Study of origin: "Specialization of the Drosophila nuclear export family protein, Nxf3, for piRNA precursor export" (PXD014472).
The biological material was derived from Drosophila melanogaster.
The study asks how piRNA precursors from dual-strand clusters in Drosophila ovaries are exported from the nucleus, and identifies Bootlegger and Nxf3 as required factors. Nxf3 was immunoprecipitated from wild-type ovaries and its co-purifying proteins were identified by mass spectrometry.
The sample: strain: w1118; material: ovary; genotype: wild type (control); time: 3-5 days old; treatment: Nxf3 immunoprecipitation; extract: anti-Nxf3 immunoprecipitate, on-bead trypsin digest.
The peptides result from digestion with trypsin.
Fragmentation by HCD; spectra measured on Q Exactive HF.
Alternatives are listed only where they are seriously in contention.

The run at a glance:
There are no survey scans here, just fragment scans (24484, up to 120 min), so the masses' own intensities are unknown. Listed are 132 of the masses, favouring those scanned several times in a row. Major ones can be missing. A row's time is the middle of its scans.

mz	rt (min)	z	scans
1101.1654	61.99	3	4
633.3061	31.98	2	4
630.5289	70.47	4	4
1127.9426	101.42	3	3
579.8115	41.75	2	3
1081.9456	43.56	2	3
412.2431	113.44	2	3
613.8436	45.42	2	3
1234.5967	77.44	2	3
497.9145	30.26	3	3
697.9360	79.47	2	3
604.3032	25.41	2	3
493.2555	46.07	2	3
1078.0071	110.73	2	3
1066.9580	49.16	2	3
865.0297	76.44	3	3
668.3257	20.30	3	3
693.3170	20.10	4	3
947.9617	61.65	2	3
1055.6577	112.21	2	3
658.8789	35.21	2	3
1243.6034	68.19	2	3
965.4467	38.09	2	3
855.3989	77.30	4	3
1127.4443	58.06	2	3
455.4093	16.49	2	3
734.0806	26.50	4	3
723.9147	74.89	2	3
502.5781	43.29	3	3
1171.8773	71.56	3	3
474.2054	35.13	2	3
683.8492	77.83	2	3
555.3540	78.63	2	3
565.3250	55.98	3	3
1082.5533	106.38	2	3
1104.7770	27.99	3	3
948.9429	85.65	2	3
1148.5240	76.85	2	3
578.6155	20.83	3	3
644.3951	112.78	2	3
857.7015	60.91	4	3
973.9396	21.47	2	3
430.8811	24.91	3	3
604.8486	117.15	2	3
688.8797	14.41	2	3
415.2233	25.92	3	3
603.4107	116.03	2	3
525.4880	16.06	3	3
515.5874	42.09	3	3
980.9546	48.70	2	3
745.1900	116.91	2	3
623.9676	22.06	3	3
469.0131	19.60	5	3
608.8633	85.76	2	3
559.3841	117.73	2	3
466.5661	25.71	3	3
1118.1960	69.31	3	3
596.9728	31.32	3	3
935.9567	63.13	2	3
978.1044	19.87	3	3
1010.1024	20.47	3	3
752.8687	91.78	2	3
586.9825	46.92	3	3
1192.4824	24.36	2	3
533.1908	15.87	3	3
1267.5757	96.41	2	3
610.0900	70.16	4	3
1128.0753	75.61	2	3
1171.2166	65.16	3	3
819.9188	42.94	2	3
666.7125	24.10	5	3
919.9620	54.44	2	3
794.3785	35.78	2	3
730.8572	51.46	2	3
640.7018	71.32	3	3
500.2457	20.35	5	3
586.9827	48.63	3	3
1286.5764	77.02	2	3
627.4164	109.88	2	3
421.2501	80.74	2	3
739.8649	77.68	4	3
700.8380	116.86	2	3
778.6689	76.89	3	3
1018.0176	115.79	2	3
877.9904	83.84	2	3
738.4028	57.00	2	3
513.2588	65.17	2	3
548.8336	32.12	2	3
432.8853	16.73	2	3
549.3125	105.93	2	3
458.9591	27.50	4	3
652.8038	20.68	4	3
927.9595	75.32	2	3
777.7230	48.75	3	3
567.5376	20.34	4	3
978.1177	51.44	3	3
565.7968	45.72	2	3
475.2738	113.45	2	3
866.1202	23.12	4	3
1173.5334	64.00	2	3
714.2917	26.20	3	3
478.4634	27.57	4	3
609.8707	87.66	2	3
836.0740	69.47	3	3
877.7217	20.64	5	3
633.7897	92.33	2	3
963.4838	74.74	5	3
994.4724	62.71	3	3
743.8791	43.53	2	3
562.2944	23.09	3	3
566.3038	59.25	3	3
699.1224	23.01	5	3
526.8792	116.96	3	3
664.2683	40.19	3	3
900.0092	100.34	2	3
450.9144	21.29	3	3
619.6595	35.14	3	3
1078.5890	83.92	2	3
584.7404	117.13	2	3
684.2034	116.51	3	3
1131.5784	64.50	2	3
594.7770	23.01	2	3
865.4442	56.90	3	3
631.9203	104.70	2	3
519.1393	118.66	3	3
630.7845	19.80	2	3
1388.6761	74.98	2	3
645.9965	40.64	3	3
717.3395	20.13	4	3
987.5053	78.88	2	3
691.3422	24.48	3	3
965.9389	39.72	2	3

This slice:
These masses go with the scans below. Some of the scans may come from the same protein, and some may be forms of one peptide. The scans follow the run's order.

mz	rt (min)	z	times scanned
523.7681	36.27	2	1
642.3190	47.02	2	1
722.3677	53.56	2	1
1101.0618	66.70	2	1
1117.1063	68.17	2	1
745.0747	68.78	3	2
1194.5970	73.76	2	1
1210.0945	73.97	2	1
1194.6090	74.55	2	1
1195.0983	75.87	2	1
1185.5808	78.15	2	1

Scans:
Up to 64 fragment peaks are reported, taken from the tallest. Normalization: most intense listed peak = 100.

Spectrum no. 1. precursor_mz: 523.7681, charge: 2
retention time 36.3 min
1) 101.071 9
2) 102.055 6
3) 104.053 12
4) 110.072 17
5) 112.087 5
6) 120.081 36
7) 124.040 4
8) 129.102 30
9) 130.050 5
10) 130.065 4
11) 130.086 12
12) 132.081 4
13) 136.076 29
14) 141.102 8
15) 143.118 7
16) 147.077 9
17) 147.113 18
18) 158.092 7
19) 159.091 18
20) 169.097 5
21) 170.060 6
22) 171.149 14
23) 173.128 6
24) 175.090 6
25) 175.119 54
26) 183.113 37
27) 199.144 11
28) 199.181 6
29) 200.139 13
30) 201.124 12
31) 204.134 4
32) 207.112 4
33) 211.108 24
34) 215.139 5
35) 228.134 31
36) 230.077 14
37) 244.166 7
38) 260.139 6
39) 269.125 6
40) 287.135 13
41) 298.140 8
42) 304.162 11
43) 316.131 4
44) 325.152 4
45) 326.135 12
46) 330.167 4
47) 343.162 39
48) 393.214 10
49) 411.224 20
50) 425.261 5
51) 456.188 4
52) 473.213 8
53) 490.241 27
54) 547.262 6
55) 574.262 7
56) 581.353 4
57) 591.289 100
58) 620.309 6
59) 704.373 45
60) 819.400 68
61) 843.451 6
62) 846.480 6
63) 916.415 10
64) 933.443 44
Best match: LNDITWER, near certain, 99%
Peak annotations:
175.119,y1
304.162,y2
490.241,y3
591.289,y4
704.373,y5
819.400,y6
933.443,y7
228.134,b2
343.162,b3
158.092,y1-NH3
287.135,y2-NH3
473.213,y3-NH3
574.262,y4-NH3
916.415,y7-NH3
211.108,b2-NH3
325.152,b3-H2O
326.135,b3-NH3
200.139,a2
215.139,internal IT
230.077,internal ND
316.131,internal WE
330.167,internal DIT
102.055,immonium E
112.087,immonium R-NH3
159.091,immonium W

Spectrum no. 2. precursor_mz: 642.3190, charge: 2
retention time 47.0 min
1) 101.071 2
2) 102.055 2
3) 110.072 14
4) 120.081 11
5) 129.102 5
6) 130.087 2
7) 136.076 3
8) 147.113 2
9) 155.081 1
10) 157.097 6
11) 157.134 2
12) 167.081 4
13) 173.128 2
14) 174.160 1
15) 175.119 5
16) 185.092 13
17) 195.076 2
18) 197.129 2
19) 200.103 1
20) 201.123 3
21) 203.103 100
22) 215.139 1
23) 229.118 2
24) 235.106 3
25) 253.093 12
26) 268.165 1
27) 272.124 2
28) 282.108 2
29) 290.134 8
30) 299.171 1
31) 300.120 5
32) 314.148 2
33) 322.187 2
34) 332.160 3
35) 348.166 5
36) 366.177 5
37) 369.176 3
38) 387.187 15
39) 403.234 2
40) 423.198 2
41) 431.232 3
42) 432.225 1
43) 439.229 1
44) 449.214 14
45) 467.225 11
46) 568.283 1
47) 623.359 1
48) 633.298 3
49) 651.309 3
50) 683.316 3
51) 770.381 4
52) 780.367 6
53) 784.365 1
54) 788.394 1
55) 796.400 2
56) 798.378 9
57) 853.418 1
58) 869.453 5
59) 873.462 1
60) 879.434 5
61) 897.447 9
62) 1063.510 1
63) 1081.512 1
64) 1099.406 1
Best match: HDLTPSFVPSPS, near certain, 99%
Peak annotations:
203.103,y2
290.134,y3
387.187,y4
253.093,b2
366.177,b3
467.225,b4
651.309,b6
798.378,b7
897.447,b8
185.092,y2-H2O
272.124,y3-H2O
369.176,y4-H2O
348.166,b3-H2O
449.214,b4-H2O
633.298,b6-H2O
780.367,b7-H2O
879.434,b8-H2O
439.229,a4
770.381,a7
869.453,a8
197.129,internal VP
201.123,internal DL-CO
215.139,internal LT
229.118,internal DL
235.106,internal SF
314.148,internal PSF-H2O
332.160,internal PSF
431.232,internal PSFV
110.072,immonium H
120.081,immonium F

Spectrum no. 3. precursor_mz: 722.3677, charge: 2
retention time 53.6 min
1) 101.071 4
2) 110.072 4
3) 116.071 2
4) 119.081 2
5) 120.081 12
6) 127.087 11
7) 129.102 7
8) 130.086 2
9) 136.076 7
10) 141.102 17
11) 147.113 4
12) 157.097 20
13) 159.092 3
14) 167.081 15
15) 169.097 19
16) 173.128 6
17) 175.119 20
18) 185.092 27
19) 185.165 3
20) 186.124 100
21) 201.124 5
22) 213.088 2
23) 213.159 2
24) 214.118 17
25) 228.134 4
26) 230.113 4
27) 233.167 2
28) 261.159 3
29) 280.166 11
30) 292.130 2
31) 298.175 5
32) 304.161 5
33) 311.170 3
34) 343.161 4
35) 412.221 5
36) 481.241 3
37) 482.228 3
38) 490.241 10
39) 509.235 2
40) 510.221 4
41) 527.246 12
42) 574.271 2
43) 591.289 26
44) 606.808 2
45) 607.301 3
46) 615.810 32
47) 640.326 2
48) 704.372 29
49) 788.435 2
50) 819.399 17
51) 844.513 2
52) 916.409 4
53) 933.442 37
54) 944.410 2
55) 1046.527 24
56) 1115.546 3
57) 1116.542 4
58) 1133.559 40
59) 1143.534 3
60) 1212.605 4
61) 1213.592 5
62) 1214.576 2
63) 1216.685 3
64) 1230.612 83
Against scan 1, this peptide measures about 397.20 Da heavier. The peaks in common include that scan's y1, y2, y3, y4, y5, y6 and y7.
Best match: NVPSLNDITWER, near certain, 99%
Peak annotations:
175.119,y1
304.161,y2
490.241,y3
591.289,y4
704.372,y5
819.399,y6
933.442,y7
1046.527,y8
1133.559,y9
1230.612,y10
615.810,y10^2
214.118,b2
311.170,b3
916.409,y7-NH3
1115.546,y9-H2O
1116.542,y9-NH3
1212.605,y10-H2O
1213.592,y10-NH3
606.808,y10-H2O^2
607.301,y10-NH3^2
186.124,a2
157.097,internal PS-CO
167.081,internal PS-H2O
173.128,internal SL-CO
185.092,internal PS
201.124,internal SL
228.134,internal LN
280.166,internal PSL-H2O
298.175,internal PSL
343.161,internal LND
412.221,internal PSLN
527.246,internal PSLND
640.326,internal PSLNDI
159.092,immonium W

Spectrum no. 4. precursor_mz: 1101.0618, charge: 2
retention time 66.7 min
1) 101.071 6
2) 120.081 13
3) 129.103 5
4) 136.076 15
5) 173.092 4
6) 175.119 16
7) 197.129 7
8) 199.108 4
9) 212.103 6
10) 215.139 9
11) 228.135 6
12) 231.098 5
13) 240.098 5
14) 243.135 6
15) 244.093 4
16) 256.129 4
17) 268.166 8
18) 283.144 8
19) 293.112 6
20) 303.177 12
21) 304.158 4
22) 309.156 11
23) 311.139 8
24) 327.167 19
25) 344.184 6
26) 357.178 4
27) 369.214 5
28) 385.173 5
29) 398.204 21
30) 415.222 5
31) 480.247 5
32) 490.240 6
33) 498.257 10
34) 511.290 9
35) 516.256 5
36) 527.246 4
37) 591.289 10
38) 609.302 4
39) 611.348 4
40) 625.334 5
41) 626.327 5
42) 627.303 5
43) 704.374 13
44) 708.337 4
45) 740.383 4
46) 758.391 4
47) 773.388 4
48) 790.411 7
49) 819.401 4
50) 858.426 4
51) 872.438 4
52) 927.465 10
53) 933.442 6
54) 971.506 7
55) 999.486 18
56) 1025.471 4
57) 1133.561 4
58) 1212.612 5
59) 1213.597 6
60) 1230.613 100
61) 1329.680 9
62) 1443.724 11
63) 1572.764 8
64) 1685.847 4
Relative to scan 3, the neutral mass is about 757.39 Da heavier. Shared peaks include scan 3's y2, y3, y4, y5, y6, y7, y9 and y10. Moved by the same mass: that scan's b2 to 971.506 (b9 here).
Best match: LTATELENVPSLNDITWER, near certain, 99%
Peak annotations:
175.119,y1
304.158,y2
490.240,y3
591.289,y4
704.374,y5
819.401,y6
933.442,y7
1133.561,y9
1230.613,y10
1329.680,y11
1443.724,y12
1572.764,y13
1685.847,y14
215.139,b2
758.391,b7
872.438,b8
971.506,b9
1212.612,y10-H2O
197.129,b2-H2O
268.166,b3-H2O
369.214,b4-H2O
498.257,b5-H2O
740.383,b7-H2O
173.092,internal TA
228.135,internal LN
231.098,internal TE
243.135,internal EL
244.093,internal EN
344.184,internal TEL
357.178,internal LEN
398.204,internal NVPS
415.222,internal ATEL
527.246,internal PSLND

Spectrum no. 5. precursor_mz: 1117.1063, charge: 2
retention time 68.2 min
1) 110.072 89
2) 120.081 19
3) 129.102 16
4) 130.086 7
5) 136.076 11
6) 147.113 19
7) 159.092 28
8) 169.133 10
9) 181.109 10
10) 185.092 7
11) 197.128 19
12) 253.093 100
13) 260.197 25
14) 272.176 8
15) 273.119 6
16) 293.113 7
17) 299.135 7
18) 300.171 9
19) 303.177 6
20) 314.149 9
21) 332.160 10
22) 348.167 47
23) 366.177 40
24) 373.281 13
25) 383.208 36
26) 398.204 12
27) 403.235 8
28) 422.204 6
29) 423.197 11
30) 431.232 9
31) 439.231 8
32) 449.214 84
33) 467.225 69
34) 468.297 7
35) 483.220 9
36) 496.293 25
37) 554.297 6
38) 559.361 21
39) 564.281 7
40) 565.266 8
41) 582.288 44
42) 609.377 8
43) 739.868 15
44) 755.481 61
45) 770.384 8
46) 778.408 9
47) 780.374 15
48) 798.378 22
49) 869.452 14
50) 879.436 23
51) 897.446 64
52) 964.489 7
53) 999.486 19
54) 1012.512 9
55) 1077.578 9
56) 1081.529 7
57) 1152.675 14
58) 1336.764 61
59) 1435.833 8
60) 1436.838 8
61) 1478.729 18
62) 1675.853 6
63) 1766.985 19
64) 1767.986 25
Relative to scan 2, the neutral mass is about 949.57 Da heavier. The peaks in common include scan 2's b2, b3, b4, b7 and b8. Moved by the same mass: that scan's y2 to 1152.675 (y10 here), y4 to 1336.764 (y12 here).
Best match: HDLTPSFVPSPSNVPVWIIK, near certain, 99%
Peak annotations:
147.113,y1
260.197,y2
373.281,y3
559.361,y4
755.481,y6
1152.675,y10
1336.764,y12
1435.833,y13
1766.985,y16
253.093,b2
366.177,b3
467.225,b4
564.281,b5
798.378,b7
897.446,b8
1081.529,b10
1478.729,b14
739.868,b14^2
129.102,y1-H2O
130.086,y1-NH3
348.167,b3-H2O
449.214,b4-H2O
780.374,b7-H2O
879.436,b8-H2O
439.231,a4
770.384,a7
869.452,a8
169.133,internal VP-CO
185.092,internal PS
197.128,internal VP
272.176,internal WI-CO
299.135,internal PSN
300.171,internal WI
314.149,internal PSF-H2O
332.160,internal PSF
383.208,internal PVW
398.204,internal PSNV
431.232,internal PSFV
483.220,internal PSPSN
496.293,internal PVWI
582.288,internal PSPSNV
609.377,internal PVWII
110.072,immonium H
120.081,immonium F
159.092,immonium W
1436.838,y13 isotope
1767.986,y16 isotope

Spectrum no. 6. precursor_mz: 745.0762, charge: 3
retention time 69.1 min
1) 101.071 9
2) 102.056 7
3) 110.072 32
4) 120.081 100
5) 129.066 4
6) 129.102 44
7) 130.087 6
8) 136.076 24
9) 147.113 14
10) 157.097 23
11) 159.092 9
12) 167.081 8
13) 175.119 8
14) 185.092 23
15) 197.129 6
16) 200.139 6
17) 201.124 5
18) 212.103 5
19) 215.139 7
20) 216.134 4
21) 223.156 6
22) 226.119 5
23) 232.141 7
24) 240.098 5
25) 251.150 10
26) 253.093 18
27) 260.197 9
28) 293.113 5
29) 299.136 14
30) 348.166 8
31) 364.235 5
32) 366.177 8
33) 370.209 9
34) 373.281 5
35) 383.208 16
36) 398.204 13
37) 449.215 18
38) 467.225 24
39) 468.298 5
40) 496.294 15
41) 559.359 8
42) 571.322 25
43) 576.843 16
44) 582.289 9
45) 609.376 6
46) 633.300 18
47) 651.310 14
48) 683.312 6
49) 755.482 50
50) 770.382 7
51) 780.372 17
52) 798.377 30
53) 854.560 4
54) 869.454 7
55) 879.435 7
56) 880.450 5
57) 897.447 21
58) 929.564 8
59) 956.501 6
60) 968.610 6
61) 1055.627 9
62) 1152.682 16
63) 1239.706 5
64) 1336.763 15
Same neutral mass as scan 5, in a different charge state. The peaks in common include scan 5's b8, y1, y2, y3, y4, y6, y10 and y12.
Best match: HDLTPSFVPSPSNVPVWIIK, near certain, 99%
Peak annotations:
147.113,y1
260.197,y2
373.281,y3
559.359,y4
755.482,y6
1055.627,y9
1152.682,y10
576.843,y10^2
1239.706,y11
1336.763,y12
253.093,b2
366.177,b3
467.225,b4
651.310,b6
798.377,b7
897.447,b8
129.102,y1-H2O
130.087,y1-NH3
348.166,b3-H2O
449.215,b4-H2O
780.372,b7-H2O
879.435,b8-H2O
770.382,a7
869.454,a8
157.097,internal PS-CO
167.081,internal PS-H2O
185.092,internal PS
197.129,internal VP
215.139,internal LT
299.136,internal PSN
383.208,internal PVW
398.204,internal PSNV
496.294,internal PVWI
582.289,internal PSPSNV
609.376,internal PVWII
110.072,immonium H
120.081,immonium F
159.092,immonium W

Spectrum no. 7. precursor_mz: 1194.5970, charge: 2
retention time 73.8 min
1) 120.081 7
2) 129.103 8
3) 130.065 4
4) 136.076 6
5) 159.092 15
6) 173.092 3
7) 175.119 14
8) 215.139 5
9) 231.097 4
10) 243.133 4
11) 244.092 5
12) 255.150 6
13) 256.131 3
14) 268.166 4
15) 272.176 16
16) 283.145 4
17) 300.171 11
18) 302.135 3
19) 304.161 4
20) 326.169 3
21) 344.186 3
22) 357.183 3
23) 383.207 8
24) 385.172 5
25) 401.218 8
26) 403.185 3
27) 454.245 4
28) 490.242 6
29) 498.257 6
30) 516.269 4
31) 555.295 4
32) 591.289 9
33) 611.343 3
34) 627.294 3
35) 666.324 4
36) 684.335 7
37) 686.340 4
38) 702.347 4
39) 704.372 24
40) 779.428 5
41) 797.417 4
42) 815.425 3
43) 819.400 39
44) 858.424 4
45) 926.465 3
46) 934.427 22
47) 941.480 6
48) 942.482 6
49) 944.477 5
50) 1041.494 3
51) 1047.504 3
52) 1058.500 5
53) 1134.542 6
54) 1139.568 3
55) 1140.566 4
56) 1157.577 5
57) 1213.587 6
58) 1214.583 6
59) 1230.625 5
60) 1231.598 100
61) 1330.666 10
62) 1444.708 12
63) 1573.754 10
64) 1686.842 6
Relative to scan 4, this peptide measures about 187.07 Da heavier. Recurring here: that scan's y1, y2, y3, y4, y5 and y6.
Best match: WLTATELENVPSLN[Deamidated]DITWER, near certain, 99%
Peak annotations:
175.119,y1
304.161,y2
490.242,y3
591.289,y4
704.372,y5
819.400,y6
934.427,y7
1047.504,y8
1134.542,y9
1231.598,y10
1330.666,y11
1444.708,y12
1573.754,y13
1686.842,y14
300.171,b2
401.218,b3
702.347,b6
815.425,b7
944.477,b8
1157.577,b10
1213.587,y10-H2O
383.207,b3-H2O
454.245,b4-H2O
555.295,b5-H2O
684.335,b6-H2O
797.417,b7-H2O
926.465,b8-H2O
1041.494,b9-NH3
1139.568,b10-H2O
1140.566,b10-NH3
272.176,a2
173.092,internal TA
215.139,internal LT
231.097,internal TE
243.133,internal EL
244.092,internal EN
302.135,internal ATE
403.185,internal TATE
159.092,immonium W
1214.583,y10-H2O isotope

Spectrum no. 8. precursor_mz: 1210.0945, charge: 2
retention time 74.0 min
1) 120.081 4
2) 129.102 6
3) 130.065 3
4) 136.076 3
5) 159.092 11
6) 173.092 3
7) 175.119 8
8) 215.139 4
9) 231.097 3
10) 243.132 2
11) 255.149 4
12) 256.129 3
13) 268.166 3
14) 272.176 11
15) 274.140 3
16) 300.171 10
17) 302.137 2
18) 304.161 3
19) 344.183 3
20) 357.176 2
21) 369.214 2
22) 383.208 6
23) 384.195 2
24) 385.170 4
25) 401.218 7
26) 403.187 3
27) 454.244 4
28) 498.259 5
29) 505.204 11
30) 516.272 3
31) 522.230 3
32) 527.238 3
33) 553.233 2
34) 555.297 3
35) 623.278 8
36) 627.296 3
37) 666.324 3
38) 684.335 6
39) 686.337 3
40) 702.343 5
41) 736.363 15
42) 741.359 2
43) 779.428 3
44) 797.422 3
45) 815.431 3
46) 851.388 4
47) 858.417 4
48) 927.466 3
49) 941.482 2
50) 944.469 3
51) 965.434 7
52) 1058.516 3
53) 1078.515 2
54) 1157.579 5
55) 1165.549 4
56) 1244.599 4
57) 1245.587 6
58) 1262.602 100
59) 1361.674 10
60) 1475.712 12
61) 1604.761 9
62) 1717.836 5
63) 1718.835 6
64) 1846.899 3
Compared with scan 7, the neutral mass is about 30.99 Da heavier. Recurring here: that scan's b2, b3, b6, b7, b8, b10, y1 and y2. Shifted by that mass: that scan's y7 to 965.434, y8 to 1078.515, y9 to 1165.549, y10 to 1262.602, y11 to 1361.674.
Best match: WLTATELENVPSLNDITW[Dioxidation]ER, very likely, 90%
Peak annotations:
175.119,y1
304.161,y2
522.230,y3
623.278,y4
736.363,y5
851.388,y6
965.434,y7
1078.515,y8
1165.549,y9
1262.602,y10
1361.674,y11
1475.712,y12
1604.761,y13
1717.836,y14
300.171,b2
401.218,b3
702.343,b6
815.431,b7
944.469,b8
1058.516,b9
1157.579,b10
505.204,y3-NH3
1244.599,y10-H2O
383.208,b3-H2O
454.244,b4-H2O
555.297,b5-H2O
684.335,b6-H2O
797.422,b7-H2O
272.176,a2
173.092,internal TA
215.139,internal LT
231.097,internal TE
243.132,internal EL
256.129,internal TAT-H2O
274.140,internal TAT
302.137,internal ATE
344.183,internal TEL
357.176,internal LEN
159.092,immonium W
1718.835,y14 isotope

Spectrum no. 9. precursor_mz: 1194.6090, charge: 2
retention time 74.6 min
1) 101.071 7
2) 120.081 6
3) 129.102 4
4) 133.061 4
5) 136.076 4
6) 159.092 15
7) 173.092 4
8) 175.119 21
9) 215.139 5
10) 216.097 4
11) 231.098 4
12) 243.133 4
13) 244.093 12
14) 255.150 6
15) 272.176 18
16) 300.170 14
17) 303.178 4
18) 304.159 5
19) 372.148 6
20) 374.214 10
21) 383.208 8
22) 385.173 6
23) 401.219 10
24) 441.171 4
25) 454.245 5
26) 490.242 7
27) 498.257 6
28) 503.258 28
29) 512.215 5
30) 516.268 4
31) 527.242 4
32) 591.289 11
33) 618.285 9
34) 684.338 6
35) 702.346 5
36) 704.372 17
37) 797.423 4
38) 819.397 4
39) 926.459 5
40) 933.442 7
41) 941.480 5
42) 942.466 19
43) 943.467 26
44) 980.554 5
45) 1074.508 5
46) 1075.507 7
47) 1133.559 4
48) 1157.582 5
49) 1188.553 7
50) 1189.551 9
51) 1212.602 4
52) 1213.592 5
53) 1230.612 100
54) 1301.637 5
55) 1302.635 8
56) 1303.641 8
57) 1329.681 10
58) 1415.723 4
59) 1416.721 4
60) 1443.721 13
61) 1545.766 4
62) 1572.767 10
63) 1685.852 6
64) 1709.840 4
Best match: WLTATELENVPSLNDITWER picked at isotope +1, near certain, 99%
Peak annotations:
175.119,y1
304.159,y2
490.242,y3
591.289,y4
704.372,y5
819.397,y6
933.442,y7
1133.559,y9
1230.612,y10
1329.681,y11
1443.721,y12
1572.767,y13
1685.852,y14
300.170,b2
401.219,b3
702.346,b6
1157.582,b10
1212.602,y10-H2O
1213.592,y10-NH3
383.208,b3-H2O
454.245,b4-H2O
684.338,b6-H2O
797.423,b7-H2O
926.459,b8-H2O
272.176,a2
173.092,internal TA
215.139,internal LT
216.097,internal EN-CO
231.098,internal TE
243.133,internal EL
244.093,internal EN
527.242,internal PSLND
159.092,immonium W

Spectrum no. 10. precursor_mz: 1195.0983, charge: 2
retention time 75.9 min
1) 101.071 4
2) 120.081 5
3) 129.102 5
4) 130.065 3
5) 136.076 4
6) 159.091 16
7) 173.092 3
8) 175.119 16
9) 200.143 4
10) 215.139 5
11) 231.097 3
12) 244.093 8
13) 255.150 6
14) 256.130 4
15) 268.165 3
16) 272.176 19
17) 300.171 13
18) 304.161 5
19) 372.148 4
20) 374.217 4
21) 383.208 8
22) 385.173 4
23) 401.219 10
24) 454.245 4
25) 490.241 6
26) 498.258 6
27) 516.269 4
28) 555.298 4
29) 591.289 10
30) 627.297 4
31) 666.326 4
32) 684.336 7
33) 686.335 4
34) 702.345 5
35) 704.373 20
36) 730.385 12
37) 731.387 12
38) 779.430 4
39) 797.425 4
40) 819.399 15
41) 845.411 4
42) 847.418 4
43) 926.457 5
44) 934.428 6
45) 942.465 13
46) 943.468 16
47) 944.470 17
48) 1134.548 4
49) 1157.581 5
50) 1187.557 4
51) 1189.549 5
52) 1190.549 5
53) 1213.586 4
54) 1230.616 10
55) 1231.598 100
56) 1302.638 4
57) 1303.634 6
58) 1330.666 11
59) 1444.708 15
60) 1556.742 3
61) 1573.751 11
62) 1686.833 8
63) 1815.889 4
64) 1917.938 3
Best match: WLTATELENVPSLN[Deamidated]DITWER picked at isotope +1, very likely, 90%
Peak annotations:
175.119,y1
304.161,y2
490.241,y3
591.289,y4
704.373,y5
819.399,y6
934.428,y7
1134.548,y9
1231.598,y10
1330.666,y11
1444.708,y12
1573.751,y13
1686.833,y14
1815.889,y15
300.171,b2
401.219,b3
702.345,b6
944.470,b8
1157.581,b10
1213.586,y10-H2O
383.208,b3-H2O
454.245,b4-H2O
555.298,b5-H2O
684.336,b6-H2O
797.425,b7-H2O
926.457,b8-H2O
272.176,a2
173.092,internal TA
215.139,internal LT
231.097,internal TE
244.093,internal EN
159.091,immonium W

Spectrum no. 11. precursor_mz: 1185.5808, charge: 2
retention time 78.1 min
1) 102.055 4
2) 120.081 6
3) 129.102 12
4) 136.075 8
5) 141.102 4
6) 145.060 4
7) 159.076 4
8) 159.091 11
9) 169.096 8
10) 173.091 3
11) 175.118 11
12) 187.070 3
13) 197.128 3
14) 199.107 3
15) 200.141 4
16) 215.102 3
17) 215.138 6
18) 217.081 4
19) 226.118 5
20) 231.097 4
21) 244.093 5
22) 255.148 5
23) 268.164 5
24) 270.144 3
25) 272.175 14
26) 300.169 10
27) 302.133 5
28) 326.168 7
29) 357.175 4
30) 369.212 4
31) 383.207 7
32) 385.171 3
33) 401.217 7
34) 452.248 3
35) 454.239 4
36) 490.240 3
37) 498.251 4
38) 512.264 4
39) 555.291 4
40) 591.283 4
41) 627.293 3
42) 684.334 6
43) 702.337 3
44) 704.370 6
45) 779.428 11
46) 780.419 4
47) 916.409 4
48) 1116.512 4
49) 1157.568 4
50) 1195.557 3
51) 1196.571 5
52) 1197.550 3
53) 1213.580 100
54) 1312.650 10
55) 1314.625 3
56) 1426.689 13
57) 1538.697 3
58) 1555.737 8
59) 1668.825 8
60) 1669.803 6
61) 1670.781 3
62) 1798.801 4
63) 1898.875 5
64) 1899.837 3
Compared with scan 7, this peptide measures about 18.03 Da lighter. The peaks in common include scan 7's b2, b3, b6, b10, y1, y3, y4 and y5. Shifted by that mass: scan 7's y7 to 916.409, y9 to 1116.512, y10 to 1213.580, y11 to 1312.650, y12 to 1426.689.
Best match: WLTATELENVPSLN[Ammonia-loss]DITWER, likely, 70% / something else, long shot, 30%
Peak annotations:
175.118,y1
490.240,y3
591.283,y4
704.370,y5
916.409,y7
1116.512,y9
1213.580,y10
1312.650,y11
1426.689,y12
1555.737,y13
1668.825,y14
300.169,b2
401.217,b3
702.337,b6
1157.568,b10
1195.557,y10-H2O
1538.697,y13-NH3
383.207,b3-H2O
454.239,b4-H2O
555.291,b5-H2O
684.334,b6-H2O
272.175,a2
173.091,internal TA
197.128,internal VP
215.138,internal LT
231.097,internal TE
244.093,internal EN
302.133,internal ATE
357.175,internal LEN
102.055,immonium E
159.091,immonium W

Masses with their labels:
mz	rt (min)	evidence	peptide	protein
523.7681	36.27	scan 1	LNDITWER	Yp3
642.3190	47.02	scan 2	HDLTPSFVPSPS	Yp3
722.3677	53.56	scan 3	NVPSLNDITWER	Yp3
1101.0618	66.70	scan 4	LTATELENVPSLNDITWER	Yp3
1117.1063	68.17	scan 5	HDLTPSFVPSPSNVPVWIIK	Yp3
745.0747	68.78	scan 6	HDLTPSFVPSPSNVPVWIIK	Yp3
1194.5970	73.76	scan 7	WLTATELENVPSLN[Deamidated]DITWER	Yp3
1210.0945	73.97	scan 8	WLTATELENVPSLNDITW[Dioxidation]ER	Yp3
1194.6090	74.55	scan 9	WLTATELENVPSLNDITWER picked at isotope +1	Yp3
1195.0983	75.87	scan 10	WLTATELENVPSLN[Deamidated]DITWER picked at isotope +1	Yp3
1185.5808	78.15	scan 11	WLTATELENVPSLN[Ammonia-loss]DITWER (uncertain)	Yp3, if the peptide is right

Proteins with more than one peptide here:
- Scans 1, 2, 3, 4, 5, 6, 7, 8, 9 and 10: 6 peptides of Vitellogenin-3 (Yp3, P06607). These scans cover residues 33-52 and 76-95 of its 420 residues. Scan 11 may belong here too.